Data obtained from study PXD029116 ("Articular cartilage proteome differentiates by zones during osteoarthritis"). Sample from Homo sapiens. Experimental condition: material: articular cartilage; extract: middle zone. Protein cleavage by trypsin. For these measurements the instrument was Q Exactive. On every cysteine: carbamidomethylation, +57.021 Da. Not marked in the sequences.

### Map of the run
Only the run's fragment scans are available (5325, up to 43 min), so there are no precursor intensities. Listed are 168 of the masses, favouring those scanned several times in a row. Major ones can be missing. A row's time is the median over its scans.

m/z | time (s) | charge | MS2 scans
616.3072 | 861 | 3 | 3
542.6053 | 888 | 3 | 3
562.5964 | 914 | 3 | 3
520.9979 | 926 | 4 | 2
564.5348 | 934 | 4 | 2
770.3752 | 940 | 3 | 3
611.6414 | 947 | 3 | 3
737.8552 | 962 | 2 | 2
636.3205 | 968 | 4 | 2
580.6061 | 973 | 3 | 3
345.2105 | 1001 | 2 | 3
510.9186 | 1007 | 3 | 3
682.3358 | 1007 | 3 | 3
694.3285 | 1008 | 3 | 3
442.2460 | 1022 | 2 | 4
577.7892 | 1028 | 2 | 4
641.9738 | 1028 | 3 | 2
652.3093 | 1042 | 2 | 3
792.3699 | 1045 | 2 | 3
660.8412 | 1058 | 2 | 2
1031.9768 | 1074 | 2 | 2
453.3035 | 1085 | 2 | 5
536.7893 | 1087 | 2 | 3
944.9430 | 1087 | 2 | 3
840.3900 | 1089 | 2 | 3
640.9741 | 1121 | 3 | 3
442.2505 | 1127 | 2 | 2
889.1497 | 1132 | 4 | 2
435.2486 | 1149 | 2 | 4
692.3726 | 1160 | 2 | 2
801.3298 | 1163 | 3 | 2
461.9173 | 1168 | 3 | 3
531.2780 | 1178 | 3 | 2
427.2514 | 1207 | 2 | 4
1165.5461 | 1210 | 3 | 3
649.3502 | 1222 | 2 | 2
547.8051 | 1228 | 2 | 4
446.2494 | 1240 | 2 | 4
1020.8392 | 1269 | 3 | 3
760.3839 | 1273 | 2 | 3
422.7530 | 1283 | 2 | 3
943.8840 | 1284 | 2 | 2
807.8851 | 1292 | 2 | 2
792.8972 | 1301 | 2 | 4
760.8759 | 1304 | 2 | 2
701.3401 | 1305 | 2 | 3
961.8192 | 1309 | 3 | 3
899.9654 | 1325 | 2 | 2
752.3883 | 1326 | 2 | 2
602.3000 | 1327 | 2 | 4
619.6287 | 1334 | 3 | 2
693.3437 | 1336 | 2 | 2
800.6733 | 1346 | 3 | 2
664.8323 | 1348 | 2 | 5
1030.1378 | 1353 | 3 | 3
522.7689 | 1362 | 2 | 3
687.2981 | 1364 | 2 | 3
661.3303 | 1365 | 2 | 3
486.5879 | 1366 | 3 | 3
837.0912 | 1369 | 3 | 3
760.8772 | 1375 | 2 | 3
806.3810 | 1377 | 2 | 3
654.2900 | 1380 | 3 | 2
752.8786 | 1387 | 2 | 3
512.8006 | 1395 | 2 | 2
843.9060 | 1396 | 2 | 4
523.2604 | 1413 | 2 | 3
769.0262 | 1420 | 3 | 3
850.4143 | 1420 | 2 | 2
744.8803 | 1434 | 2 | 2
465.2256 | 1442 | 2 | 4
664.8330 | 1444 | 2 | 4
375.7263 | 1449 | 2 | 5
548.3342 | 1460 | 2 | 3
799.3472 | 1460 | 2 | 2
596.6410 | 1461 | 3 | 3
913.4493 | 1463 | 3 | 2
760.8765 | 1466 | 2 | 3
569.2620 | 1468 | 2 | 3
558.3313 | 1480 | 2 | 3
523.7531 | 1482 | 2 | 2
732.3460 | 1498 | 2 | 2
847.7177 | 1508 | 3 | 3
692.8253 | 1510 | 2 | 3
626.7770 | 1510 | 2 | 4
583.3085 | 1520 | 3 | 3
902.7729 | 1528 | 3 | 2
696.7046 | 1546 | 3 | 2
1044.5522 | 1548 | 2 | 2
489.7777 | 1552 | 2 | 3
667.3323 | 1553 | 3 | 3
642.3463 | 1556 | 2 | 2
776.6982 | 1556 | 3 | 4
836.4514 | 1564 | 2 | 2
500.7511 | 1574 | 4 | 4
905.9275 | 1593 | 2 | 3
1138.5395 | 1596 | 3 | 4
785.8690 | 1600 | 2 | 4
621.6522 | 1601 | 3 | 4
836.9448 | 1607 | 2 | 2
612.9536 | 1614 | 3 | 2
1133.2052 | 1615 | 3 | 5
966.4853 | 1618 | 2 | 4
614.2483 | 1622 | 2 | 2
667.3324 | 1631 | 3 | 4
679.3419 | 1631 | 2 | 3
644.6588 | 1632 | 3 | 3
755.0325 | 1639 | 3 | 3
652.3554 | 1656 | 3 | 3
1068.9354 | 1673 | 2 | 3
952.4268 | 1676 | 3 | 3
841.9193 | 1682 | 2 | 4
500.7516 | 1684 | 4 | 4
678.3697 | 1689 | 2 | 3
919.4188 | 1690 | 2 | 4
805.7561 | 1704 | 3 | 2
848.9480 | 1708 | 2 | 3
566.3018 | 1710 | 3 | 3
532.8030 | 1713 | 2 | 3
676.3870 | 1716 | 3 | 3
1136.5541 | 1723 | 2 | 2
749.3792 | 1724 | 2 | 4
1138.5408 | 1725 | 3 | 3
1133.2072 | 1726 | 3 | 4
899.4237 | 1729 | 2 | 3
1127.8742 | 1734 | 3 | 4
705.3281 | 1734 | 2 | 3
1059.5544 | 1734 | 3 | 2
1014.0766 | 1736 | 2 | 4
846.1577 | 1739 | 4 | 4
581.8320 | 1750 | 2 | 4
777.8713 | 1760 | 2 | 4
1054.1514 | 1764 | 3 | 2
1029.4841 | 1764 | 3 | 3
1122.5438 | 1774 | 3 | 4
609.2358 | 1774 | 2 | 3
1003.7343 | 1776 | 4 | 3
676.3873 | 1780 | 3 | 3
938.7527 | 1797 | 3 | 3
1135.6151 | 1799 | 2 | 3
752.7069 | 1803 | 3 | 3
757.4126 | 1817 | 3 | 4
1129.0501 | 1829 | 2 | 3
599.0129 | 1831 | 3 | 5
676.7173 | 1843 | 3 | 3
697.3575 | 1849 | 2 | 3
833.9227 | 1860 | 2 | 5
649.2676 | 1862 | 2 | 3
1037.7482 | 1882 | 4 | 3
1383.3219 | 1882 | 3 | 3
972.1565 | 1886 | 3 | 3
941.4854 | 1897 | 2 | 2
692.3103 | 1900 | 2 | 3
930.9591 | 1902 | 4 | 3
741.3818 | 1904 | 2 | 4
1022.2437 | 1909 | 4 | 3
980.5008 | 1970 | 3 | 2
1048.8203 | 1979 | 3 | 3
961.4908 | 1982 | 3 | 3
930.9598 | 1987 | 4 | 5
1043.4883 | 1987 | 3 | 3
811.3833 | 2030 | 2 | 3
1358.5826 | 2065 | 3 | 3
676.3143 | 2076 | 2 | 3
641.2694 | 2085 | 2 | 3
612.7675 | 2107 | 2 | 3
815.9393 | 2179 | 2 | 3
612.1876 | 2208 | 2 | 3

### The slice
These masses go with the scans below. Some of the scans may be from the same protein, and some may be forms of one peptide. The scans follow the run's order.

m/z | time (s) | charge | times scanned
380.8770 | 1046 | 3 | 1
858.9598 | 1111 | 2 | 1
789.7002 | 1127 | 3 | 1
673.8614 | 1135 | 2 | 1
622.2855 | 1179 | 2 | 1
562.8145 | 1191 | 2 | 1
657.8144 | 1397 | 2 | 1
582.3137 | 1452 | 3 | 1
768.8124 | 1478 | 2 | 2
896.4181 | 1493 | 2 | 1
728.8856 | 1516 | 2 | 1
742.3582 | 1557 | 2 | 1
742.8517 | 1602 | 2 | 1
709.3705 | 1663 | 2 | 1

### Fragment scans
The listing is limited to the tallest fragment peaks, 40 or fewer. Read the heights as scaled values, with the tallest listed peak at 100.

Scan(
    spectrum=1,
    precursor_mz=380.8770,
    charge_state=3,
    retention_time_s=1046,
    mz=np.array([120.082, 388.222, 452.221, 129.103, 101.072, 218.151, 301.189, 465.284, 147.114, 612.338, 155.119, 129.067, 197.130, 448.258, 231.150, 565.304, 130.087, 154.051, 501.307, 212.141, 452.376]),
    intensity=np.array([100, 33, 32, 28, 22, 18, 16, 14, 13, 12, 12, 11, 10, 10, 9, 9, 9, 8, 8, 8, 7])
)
Identified fragments:
m/z 147.114: y1
m/z 218.151: y2
m/z 452.221: y4
m/z 565.304: y5
m/z 301.189: b3
m/z 448.258: b4
m/z 129.103: y1-H2O
m/z 130.087: y1-NH3
m/z 388.222: y4-CH4SO
m/z 501.307: y5-CH4SO
m/z 212.141: b2-H2O
m/z 101.072: immonium Q
m/z 120.082: immonium F
Best hit: KTAFQISM[Oxidation]AK, probability 0.99

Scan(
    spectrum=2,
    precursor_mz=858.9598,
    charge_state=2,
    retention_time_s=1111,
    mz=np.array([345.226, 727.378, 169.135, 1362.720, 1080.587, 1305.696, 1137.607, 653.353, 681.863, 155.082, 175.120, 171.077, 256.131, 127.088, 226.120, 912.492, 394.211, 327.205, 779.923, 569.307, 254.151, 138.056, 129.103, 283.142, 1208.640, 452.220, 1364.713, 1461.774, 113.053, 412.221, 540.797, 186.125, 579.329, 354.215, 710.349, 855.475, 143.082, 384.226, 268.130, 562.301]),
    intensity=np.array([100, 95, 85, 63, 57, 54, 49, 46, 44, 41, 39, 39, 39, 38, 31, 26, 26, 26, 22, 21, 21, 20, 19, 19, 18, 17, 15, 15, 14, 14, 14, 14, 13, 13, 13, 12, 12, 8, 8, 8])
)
Identified fragments:
m/z 175.120: y1
m/z 345.226: y3
m/z 727.378: y7
m/z 855.475: y8
m/z 912.492: y9
m/z 1080.587: y11
m/z 540.797: y11++
m/z 1137.607: y12
m/z 569.307: y12++
m/z 1208.640: y13
m/z 1305.696: y14
m/z 653.353: y14++
m/z 1362.720: y15
m/z 681.863: y15++
m/z 779.923: y17++
m/z 256.131: b3
m/z 412.221: b5
m/z 710.349: y7-NH3
m/z 394.211: b5-H2O
m/z 562.301: b7-H2O
m/z 384.226: a5
m/z 127.088: int(GP-CO)
m/z 143.082: int(P[Oxidation]G-CO)
m/z 155.082: int(GP)
m/z 171.077: int(P[Oxidation]G)
m/z 186.125: int(GK)
m/z 226.120: int(GPA)
m/z 254.151: int(GPV)
m/z 268.130: int(P[Oxidation]GP)
m/z 283.142: int(GPAG)
m/z 354.215: int(PAGK)
Best hit: TGPVGPAGPAGKP[Oxidation]GPDGLR, probability 0.65; else none of these, probability 0.35

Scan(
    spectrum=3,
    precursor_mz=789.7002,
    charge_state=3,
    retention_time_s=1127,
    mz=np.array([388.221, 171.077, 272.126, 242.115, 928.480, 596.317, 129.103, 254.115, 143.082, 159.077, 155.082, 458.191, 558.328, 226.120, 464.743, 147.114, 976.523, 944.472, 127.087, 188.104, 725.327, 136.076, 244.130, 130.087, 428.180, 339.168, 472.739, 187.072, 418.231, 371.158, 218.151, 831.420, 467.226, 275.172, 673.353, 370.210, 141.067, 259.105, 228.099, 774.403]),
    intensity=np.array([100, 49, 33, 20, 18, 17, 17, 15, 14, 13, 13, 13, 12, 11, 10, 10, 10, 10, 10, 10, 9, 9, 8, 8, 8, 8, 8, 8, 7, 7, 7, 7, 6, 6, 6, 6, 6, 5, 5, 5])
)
Identified fragments:
m/z 147.114: y1
m/z 218.151: y2
m/z 275.172: y3
m/z 388.221: y4
m/z 558.328: y6
m/z 673.353: y7
m/z 774.403: y8
m/z 831.420: y9
m/z 928.480: y10
m/z 464.743: y10++
m/z 187.072: b2
m/z 458.191: b5
m/z 129.103: y1-H2O
m/z 130.087: y1-NH3
m/z 370.210: y4-H2O
m/z 159.077: a2
m/z 272.126: a3
m/z 127.087: int(GP-CO)
m/z 143.082: int(P[Oxidation]G-CO)
m/z 155.082: int(GP)
m/z 171.077: int(P[Oxidation]G)
m/z 226.120: int(GPA)
m/z 242.115: int(P[Oxidation]GA)
m/z 259.105: int(SGN)
m/z 339.168: int(P[Oxidation]GPA)
m/z 371.158: int(P[Oxidation]GSP[Oxidation])
m/z 428.180: int(P[Oxidation]GSP[Oxidation]G)
m/z 467.226: int(P[Oxidation]GPAGA)
Best hit: GEP[Oxidation]GTP[Oxidation]GSP[Oxidation]GPAGASGNPGTDGIP[Oxidation]GAK, probability 0.25; else GEP[Oxidation]GTP[Oxidation]GSPGPAGASGNP[Oxidation]GTDGIP[Oxidation]GAK, probability 0.05; else GEP[Oxidation]GTPGSP[Oxidation]GPAGASGNP[Oxidation]GTDGIP[Oxidation]GAK, probability 0.05; else none of these, probability 0.65

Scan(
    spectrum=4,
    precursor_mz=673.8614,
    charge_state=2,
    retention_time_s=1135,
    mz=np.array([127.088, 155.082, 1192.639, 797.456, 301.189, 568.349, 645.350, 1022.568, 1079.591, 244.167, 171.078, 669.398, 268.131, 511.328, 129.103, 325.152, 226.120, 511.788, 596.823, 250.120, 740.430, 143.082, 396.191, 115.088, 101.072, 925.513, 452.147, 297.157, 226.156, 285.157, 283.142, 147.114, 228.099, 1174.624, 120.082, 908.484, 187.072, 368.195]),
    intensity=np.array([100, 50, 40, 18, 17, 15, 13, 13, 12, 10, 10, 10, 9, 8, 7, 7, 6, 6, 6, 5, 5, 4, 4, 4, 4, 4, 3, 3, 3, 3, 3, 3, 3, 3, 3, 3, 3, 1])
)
Identified fragments:
m/z 147.114: y1
m/z 244.167: y2
m/z 301.189: y3
m/z 511.328: y5
m/z 568.349: y6
m/z 669.398: y7
m/z 740.430: y8
m/z 797.456: y9
m/z 925.513: y10
m/z 1022.568: y11
m/z 511.788: y11++
m/z 1079.591: y12
m/z 1192.639: y13
m/z 596.823: y13++
m/z 645.350: y14++
m/z 155.082: b2
m/z 268.131: b3
m/z 325.152: b4
m/z 129.103: y1-H2O
m/z 226.156: y2-H2O
m/z 908.484: y10-NH3
m/z 1174.624: y13-H2O
m/z 250.120: b3-H2O
m/z 127.088: a2
m/z 297.157: a4
m/z 143.082: int(P[Oxidation]G-CO)
m/z 171.078: int(P[Oxidation]G)
m/z 226.120: int(PQ)
m/z 283.142: int(GPQ)
m/z 396.191: int(P[Oxidation]GPQ)
m/z 101.072: immonium Q
Best hit: GPP[Oxidation]GPQGATGPLGPK, probability 0.90

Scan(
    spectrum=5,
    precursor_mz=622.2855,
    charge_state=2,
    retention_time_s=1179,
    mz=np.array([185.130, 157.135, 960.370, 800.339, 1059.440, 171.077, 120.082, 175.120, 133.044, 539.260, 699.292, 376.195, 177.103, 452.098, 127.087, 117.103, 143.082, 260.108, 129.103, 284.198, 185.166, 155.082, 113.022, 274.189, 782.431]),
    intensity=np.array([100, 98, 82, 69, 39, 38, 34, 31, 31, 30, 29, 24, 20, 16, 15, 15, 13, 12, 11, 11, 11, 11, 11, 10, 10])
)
Identified fragments:
m/z 175.120: y1
m/z 376.195: y4
m/z 539.260: y5
m/z 699.292: y6
m/z 800.339: y7
m/z 960.370: y8
m/z 1059.440: y9
m/z 185.130: b2
m/z 284.198: b3
m/z 157.135: a2
m/z 260.108: int(VC)
m/z 133.044: immonium C(cam)
Best hit: ALVCTCYGGSR, probability 0.99

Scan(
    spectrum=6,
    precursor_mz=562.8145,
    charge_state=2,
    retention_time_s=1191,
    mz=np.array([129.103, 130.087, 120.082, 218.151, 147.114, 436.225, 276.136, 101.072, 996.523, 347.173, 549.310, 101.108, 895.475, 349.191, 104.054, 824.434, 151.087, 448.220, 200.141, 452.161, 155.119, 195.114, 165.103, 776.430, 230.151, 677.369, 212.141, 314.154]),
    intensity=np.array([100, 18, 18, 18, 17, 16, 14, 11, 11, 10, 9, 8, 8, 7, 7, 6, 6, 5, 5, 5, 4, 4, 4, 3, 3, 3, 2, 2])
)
Compared with scan 1, the neutral mass is about 15.99 Da lighter. Recurring here: that scan's y1 and y2. Moved by the same mass: that scan's y4 to 436.225, y5 to 549.310.
Identified fragments:
m/z 147.114: y1
m/z 218.151: y2
m/z 349.191: y3
m/z 436.225: y4
m/z 549.310: y5
m/z 677.369: y6
m/z 824.434: y7
m/z 895.475: y8
m/z 996.523: y9
m/z 230.151: b2
m/z 776.430: b7
m/z 129.103: y1-H2O
m/z 130.087: y1-NH3
m/z 200.141: y2-H2O
m/z 212.141: b2-H2O
m/z 101.108: a1
m/z 276.136: int(FQ)
m/z 347.173: int(AFQ)
m/z 448.220: int(TAFQ)
m/z 101.072: immonium Q
m/z 104.054: immonium M
m/z 120.082: immonium F
Best hit: KTAFQISMAK, probability 0.99

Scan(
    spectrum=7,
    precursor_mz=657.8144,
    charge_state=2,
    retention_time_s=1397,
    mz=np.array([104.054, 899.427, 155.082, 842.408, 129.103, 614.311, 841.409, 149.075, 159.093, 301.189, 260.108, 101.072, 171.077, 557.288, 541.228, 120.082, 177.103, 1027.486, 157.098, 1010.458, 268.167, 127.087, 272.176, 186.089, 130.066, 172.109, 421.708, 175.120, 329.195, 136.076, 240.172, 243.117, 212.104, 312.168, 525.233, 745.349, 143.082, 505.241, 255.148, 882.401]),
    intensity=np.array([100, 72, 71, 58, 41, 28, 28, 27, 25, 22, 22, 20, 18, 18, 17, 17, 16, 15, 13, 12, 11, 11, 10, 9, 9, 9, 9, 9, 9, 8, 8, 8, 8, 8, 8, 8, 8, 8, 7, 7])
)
Identified fragments:
m/z 175.120: y1
m/z 272.176: y2
m/z 329.195: y3
m/z 557.288: y5
m/z 614.311: y6
m/z 745.349: y7
m/z 842.408: y8
m/z 421.708: y8++
m/z 899.427: y9
m/z 1027.486: y10
m/z 157.098: b2
m/z 255.148: y2-NH3
m/z 312.168: y3-NH3
m/z 882.401: y9-NH3
m/z 1010.458: y10-NH3
m/z 129.103: a2
m/z 127.087: int(GP-CO)
m/z 155.082: int(GP)
m/z 186.089: int(QG)
m/z 260.108: int(MQ)
m/z 101.072: immonium Q
m/z 104.054: immonium M
Best hit: GVMQGPMGPMGPR, probability 0.99

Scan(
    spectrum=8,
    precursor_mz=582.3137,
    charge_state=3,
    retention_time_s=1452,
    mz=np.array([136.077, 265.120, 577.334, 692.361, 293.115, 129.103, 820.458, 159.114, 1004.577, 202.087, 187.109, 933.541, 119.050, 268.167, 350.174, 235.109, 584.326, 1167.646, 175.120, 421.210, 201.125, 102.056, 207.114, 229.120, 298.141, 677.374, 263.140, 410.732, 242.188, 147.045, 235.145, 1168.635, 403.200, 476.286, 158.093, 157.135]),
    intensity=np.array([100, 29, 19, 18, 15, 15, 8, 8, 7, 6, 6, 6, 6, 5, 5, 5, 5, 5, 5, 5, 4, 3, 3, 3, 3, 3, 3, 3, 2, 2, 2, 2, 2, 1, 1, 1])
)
Identified fragments:
m/z 175.120: y1
m/z 476.286: y4
m/z 577.334: y5
m/z 692.361: y6
m/z 820.458: y7
m/z 410.732: y7++
m/z 933.541: y8
m/z 1004.577: y9
m/z 1167.646: y10
m/z 584.326: y10++
m/z 677.374: y12++
m/z 293.115: b2
m/z 158.093: y1-NH3
m/z 265.120: a2
m/z 159.114: int(VS-CO)
m/z 187.109: int(VS)
m/z 201.125: int(EV-CO)
m/z 207.114: int(YA-CO)
m/z 229.120: int(EV)
m/z 235.109: int(YA)
m/z 235.145: int(VY-CO)
m/z 242.188: int(LK)
m/z 263.140: int(VY)
m/z 350.174: int(SVY)
m/z 421.210: int(SVYA)
m/z 102.056: immonium E
m/z 136.077: immonium Y
Best hit: YEVSVYALKDTLTSR, probability 0.99

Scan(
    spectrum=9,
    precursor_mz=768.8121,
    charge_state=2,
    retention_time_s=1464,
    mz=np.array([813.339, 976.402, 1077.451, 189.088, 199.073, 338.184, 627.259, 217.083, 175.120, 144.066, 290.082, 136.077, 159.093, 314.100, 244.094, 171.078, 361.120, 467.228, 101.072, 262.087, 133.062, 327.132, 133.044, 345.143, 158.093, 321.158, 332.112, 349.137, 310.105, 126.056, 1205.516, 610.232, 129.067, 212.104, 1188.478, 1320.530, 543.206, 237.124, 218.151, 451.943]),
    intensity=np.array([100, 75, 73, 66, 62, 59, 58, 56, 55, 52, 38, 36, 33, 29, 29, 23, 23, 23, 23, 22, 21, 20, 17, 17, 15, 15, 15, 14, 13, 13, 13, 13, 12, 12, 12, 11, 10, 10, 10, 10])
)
Identified fragments:
m/z 175.120: y1
m/z 338.184: y2
m/z 467.228: y3
m/z 627.259: y4
m/z 813.339: y5
m/z 976.402: y6
m/z 1077.451: y7
m/z 1205.516: y8
m/z 1320.530: y9
m/z 217.083: b2
m/z 332.112: b3
m/z 158.093: y1-NH3
m/z 321.158: y2-NH3
m/z 610.232: y4-NH3
m/z 1188.478: y8-NH3
m/z 199.073: b2-H2O
m/z 314.100: b3-H2O
m/z 543.206: b5-H2O
m/z 189.088: a2
m/z 244.094: int(DQ)
m/z 262.087: int(CE-CO)
m/z 290.082: int(CE)
m/z 327.132: int(TDQ-H2O)
m/z 345.143: int(TDQ)
m/z 101.072: immonium Q
m/z 133.044: immonium C(cam)
m/z 136.077: immonium Y
m/z 159.093: immonium W
Best hit: N[Deamidated]TDQTYWCEYR, probability 0.98

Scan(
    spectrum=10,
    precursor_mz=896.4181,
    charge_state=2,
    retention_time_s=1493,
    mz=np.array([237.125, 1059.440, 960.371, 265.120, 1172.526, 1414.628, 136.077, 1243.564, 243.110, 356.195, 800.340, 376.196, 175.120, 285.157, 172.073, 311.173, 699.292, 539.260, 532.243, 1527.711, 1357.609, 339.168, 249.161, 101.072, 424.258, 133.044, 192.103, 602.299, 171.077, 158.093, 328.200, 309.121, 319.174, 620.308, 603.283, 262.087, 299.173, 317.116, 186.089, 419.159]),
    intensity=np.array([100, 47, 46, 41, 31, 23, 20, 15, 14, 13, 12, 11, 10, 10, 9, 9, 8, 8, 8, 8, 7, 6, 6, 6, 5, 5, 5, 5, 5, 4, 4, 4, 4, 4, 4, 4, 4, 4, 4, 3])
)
Relative to scan 5, this peptide measures about 548.27 Da heavier. Shared peaks include that scan's y1, y4, y5, y6, y7, y8 and y9.
Identified fragments:
m/z 175.120: y1
m/z 319.174: y3
m/z 376.196: y4
m/z 539.260: y5
m/z 699.292: y6
m/z 800.340: y7
m/z 960.371: y8
m/z 1059.440: y9
m/z 1172.526: y10
m/z 1243.564: y11
m/z 1357.609: y12
m/z 1414.628: y13
m/z 1527.711: y14
m/z 265.120: b2
m/z 620.308: b6
m/z 158.093: y1-NH3
m/z 532.243: b5-NH3
m/z 602.299: b6-H2O
m/z 603.283: b6-NH3
m/z 237.125: a2
m/z 172.073: int(GN)
m/z 186.089: int(NA)
m/z 243.110: int(GNA)
m/z 262.087: int(CT)
m/z 285.157: int(LGN)
m/z 299.173: int(NAL)
m/z 356.195: int(LGNA)
m/z 133.044: immonium C(cam)
m/z 136.077: immonium Y
Best hit: TYLGNALVCTCYGGSR, probability 0.99

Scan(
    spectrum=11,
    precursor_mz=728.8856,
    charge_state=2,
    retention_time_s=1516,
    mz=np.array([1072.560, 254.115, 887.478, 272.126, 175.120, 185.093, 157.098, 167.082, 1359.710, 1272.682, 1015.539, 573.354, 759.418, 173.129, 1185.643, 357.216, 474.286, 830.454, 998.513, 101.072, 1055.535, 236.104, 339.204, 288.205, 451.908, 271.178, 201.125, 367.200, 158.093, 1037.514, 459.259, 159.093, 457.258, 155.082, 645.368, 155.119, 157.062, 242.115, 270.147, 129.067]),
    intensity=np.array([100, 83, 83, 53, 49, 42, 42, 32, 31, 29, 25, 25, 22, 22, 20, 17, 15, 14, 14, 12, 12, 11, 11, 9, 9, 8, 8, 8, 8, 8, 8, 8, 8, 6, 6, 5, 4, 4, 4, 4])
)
Identified fragments:
m/z 175.120: y1
m/z 288.205: y2
m/z 474.286: y3
m/z 573.354: y4
m/z 759.418: y6
m/z 830.454: y7
m/z 887.478: y8
m/z 1015.539: y9
m/z 1072.560: y10
m/z 1185.643: y11
m/z 1272.682: y12
m/z 1359.710: y13
m/z 185.093: b2
m/z 272.126: b3
m/z 158.093: y1-NH3
m/z 271.178: y2-NH3
m/z 457.258: y3-NH3
m/z 998.513: y9-NH3
m/z 1055.535: y10-NH3
m/z 167.082: b2-H2O
m/z 254.115: b3-H2O
m/z 367.200: b4-H2O
m/z 157.098: a2
m/z 129.067: int(GA)
m/z 173.129: int(SL-CO)
m/z 201.125: int(SL)
m/z 101.072: immonium Q
m/z 159.093: immonium W
Best hit: PSSLGQGAGEVWLR, probability 0.99

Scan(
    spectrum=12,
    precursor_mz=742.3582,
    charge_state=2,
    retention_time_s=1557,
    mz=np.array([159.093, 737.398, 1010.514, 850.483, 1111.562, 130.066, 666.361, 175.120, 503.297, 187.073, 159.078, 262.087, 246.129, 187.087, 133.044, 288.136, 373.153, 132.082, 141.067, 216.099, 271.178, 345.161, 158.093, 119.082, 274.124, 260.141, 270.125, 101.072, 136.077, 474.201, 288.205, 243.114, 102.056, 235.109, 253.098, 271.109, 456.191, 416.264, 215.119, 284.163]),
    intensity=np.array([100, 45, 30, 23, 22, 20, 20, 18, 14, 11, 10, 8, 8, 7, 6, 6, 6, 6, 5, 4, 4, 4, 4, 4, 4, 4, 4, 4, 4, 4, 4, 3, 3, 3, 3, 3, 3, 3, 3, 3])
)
Identified fragments:
m/z 175.120: y1
m/z 288.205: y2
m/z 416.264: y3
m/z 503.297: y4
m/z 666.361: y5
m/z 737.398: y6
m/z 850.483: y7
m/z 1010.514: y8
m/z 1111.562: y9
m/z 187.073: b2
m/z 373.153: b3
m/z 474.201: b4
m/z 158.093: y1-NH3
m/z 271.178: y2-NH3
m/z 456.191: b4-H2O
m/z 159.078: a2
m/z 345.161: a3
m/z 216.099: int(SQ)
m/z 235.109: int(AY)
m/z 246.129: int(CI-CO)
m/z 260.141: int(WT-CO)
m/z 262.087: int(TC)
m/z 270.125: int(WT-H2O)
m/z 274.124: int(CI)
m/z 288.136: int(WT)
m/z 101.072: immonium Q
m/z 102.056: immonium E
m/z 133.044: immonium C(cam)
m/z 136.077: immonium Y
m/z 159.093: immonium W
Best hit: GEWTCIAYSQLR, probability 0.99

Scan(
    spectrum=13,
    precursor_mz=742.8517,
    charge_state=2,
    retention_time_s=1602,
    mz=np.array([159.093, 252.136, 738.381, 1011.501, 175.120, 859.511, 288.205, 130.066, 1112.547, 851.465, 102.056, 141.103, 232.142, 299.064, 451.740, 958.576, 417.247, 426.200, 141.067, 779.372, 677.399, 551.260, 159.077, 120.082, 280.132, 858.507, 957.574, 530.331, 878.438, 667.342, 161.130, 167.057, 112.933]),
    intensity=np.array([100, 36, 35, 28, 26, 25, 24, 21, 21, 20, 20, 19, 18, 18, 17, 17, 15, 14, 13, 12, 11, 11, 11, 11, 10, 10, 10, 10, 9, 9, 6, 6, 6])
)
Relative to scan 12, the neutral mass is about 0.99 Da heavier. Recurring here: scan 12's y1 and y2. Shifted by that mass: scan 12's y3 to 417.247, y5 to 667.342, y6 to 738.381, y7 to 851.465, y8 to 1011.501.
Identified fragments:
m/z 175.120: y1
m/z 288.205: y2
m/z 417.247: y3
m/z 667.342: y5
m/z 738.381: y6
m/z 851.465: y7
m/z 1011.501: y8
m/z 1112.547: y9
m/z 159.077: a2
m/z 102.056: immonium E
m/z 159.093: immonium W
Best hit: GEWTCIAYSQ[Deamidated]LR, probability 0.98

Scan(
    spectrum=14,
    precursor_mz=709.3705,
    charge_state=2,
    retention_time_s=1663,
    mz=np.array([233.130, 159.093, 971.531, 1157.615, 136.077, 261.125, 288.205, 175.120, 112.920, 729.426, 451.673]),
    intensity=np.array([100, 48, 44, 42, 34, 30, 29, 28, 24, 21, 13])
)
Identified fragments:
m/z 175.120: y1
m/z 288.205: y2
m/z 729.426: y6
m/z 971.531: y8
m/z 1157.615: y9
m/z 261.125: b2
m/z 233.130: a2
m/z 136.077: immonium Y
m/z 159.093: immonium W
Best hit: PYWNQALQELR, probability 0.99

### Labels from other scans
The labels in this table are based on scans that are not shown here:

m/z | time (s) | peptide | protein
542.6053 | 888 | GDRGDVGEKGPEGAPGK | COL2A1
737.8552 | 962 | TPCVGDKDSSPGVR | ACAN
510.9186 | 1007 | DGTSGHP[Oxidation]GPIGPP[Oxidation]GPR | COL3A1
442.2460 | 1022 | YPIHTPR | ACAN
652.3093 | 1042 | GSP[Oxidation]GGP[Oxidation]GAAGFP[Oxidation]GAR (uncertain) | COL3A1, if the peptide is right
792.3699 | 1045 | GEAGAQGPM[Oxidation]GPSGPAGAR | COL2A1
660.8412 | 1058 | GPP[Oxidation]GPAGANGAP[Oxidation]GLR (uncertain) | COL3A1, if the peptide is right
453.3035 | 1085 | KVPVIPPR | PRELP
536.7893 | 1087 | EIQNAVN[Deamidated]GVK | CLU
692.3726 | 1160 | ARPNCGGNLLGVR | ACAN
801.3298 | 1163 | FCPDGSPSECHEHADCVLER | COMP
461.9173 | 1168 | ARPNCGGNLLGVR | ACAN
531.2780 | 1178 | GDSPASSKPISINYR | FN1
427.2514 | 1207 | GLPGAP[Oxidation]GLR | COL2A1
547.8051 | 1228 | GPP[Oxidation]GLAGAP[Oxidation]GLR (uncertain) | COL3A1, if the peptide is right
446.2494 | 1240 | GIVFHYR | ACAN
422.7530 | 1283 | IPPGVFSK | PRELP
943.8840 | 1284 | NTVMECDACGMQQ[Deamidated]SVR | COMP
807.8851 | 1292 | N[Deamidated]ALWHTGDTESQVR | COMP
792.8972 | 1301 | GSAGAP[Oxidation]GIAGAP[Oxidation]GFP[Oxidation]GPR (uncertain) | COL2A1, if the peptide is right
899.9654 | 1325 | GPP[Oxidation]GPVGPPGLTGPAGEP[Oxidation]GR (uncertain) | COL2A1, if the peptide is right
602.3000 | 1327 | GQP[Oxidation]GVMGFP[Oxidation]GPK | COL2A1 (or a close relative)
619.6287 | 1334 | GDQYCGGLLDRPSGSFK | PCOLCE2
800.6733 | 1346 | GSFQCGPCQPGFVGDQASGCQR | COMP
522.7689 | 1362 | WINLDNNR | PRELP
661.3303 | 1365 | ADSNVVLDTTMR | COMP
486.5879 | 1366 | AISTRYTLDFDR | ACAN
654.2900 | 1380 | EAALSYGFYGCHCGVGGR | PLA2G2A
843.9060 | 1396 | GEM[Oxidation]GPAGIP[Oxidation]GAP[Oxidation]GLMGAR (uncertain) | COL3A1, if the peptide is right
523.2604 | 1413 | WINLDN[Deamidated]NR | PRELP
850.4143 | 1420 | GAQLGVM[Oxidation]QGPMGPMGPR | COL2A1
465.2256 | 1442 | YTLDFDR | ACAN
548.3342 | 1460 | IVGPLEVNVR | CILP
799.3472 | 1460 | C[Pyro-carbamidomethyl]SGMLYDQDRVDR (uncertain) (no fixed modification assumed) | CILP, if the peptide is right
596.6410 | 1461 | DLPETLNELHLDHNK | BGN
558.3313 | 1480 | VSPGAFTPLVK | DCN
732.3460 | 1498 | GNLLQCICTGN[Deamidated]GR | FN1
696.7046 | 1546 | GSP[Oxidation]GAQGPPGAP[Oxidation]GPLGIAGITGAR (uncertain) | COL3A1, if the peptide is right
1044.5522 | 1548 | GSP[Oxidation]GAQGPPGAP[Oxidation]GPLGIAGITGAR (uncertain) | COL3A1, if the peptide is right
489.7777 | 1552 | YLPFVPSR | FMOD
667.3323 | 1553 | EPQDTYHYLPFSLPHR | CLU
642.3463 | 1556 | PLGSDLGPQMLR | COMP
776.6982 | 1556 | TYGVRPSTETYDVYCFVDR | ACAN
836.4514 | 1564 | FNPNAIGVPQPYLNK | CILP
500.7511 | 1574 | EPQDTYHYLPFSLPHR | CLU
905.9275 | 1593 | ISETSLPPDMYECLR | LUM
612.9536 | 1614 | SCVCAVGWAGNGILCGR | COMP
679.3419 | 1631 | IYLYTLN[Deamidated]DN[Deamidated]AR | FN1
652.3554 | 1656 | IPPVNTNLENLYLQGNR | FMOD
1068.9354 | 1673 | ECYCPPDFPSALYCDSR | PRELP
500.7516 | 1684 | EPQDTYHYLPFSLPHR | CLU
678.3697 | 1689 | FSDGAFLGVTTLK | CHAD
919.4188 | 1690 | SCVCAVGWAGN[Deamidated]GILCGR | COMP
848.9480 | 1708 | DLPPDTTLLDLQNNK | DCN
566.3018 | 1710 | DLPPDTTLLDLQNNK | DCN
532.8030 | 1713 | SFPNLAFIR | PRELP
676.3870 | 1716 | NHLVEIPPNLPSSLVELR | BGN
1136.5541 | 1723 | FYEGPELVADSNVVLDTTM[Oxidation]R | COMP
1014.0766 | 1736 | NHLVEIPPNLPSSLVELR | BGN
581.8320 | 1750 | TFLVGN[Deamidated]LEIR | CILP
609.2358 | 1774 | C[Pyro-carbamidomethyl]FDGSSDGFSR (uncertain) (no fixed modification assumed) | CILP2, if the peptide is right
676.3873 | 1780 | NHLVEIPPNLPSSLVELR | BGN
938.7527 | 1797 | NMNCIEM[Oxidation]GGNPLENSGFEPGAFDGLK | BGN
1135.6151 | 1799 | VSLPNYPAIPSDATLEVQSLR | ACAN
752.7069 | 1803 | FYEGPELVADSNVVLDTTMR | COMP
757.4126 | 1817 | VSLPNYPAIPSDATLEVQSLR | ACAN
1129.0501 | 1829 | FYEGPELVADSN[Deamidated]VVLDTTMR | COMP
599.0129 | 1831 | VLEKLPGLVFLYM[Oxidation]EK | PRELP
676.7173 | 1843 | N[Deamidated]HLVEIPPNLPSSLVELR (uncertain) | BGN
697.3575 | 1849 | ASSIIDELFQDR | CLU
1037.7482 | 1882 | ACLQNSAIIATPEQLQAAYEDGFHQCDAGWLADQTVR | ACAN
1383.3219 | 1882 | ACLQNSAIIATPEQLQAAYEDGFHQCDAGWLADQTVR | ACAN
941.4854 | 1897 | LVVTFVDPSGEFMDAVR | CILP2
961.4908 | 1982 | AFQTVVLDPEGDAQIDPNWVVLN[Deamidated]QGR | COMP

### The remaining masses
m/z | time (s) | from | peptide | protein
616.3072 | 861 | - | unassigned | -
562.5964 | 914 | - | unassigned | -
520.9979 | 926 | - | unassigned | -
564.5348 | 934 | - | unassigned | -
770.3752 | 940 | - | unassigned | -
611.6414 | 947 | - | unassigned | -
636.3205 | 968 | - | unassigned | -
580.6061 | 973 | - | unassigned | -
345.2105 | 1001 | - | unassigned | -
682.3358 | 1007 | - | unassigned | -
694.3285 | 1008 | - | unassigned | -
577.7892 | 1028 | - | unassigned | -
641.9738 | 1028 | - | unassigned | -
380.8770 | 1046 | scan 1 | KTAFQISM[Oxidation]AK | CILP
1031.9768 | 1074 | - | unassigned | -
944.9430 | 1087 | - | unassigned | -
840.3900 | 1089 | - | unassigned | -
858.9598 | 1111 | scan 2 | TGPVGPAGPAGKP[Oxidation]GPDGLR (uncertain) | COL11A2, if the peptide is right
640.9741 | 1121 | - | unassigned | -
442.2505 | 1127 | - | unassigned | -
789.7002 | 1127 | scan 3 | GEP[Oxidation]GTP[Oxidation]GSP[Oxidation]GPAGASGNPGTDGIP[Oxidation]GAK (only a guess) | COL2A1, if the peptide is right
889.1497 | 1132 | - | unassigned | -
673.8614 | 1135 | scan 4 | GPP[Oxidation]GPQGATGPLGPK | COL2A1
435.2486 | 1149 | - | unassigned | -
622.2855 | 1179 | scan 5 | ALVCTCYGGSR | FN1
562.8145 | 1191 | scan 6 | KTAFQISMAK | CILP
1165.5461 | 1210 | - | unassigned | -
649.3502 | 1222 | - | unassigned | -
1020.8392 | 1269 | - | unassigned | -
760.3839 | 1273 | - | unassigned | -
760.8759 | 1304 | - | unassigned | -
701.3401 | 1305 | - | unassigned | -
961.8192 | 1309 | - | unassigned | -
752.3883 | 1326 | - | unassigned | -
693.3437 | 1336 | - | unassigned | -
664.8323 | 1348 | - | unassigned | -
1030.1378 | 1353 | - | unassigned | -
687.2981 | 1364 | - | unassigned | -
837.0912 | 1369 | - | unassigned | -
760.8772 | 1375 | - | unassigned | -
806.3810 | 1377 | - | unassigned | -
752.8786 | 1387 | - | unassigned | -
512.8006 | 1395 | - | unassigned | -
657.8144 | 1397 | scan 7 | GVMQGPMGPMGPR | COL2A1
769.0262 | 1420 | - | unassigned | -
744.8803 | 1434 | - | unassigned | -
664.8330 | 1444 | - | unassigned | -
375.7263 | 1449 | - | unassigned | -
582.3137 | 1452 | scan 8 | YEVSVYALKDTLTSR | FN1
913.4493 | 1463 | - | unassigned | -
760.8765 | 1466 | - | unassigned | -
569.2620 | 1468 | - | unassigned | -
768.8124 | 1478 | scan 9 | N[Deamidated]TDQTYWCEYR | FGFBP2
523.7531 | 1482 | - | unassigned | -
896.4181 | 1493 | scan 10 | TYLGNALVCTCYGGSR | FN1
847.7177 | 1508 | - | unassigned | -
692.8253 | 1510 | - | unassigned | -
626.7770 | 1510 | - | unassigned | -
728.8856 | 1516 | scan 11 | PSSLGQGAGEVWLR | FGFBP2
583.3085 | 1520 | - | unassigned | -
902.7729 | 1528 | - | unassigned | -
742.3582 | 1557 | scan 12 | GEWTCIAYSQLR | FN1
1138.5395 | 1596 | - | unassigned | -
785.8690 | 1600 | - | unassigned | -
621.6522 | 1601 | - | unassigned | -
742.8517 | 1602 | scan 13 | GEWTCIAYSQ[Deamidated]LR | FN1
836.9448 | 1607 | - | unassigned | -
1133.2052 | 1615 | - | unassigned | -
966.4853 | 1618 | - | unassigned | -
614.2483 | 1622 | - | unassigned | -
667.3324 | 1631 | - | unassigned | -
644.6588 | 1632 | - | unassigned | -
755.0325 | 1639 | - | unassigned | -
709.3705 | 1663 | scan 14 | PYWNQALQELR | FGFBP2
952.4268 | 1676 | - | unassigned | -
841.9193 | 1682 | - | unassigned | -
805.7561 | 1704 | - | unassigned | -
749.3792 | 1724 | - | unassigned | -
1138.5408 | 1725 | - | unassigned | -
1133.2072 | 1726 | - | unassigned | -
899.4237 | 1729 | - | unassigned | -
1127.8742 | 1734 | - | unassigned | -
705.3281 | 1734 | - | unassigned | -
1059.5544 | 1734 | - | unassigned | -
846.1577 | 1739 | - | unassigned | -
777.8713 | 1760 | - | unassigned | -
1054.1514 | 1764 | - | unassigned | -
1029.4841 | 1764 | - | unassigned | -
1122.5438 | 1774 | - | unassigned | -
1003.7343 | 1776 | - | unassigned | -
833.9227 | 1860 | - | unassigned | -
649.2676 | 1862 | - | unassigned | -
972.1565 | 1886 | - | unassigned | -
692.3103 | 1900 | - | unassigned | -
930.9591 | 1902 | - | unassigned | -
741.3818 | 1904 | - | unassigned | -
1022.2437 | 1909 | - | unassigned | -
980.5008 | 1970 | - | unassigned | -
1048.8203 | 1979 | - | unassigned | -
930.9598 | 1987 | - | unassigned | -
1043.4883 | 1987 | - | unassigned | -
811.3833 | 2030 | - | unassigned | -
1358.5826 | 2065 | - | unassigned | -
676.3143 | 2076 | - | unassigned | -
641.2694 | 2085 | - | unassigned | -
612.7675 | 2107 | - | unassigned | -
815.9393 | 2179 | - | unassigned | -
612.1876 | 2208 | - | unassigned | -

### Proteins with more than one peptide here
- Scans 4 and 7: 2 peptides of Collagen alpha-1(II) chain (COL2A1, P02458). These scans cover residues 197-209 and 438-452 of its 1487 residues. Scan 3 may belong here too.
- Scans 5, 8, 10, 12 and 13: 4 peptides of Fibronectin (FN1, P02751). These scans cover residues 68-83, 504-515 and 1879-1893 of its 2477 residues.
- Scans 9, 11 and 14: 3 peptides of Fibroblast growth factor-binding protein 2 (FGFBP2, Q9BYJ0). These scans cover residues 47-60, 65-75 and 90-100 of its 223 residues.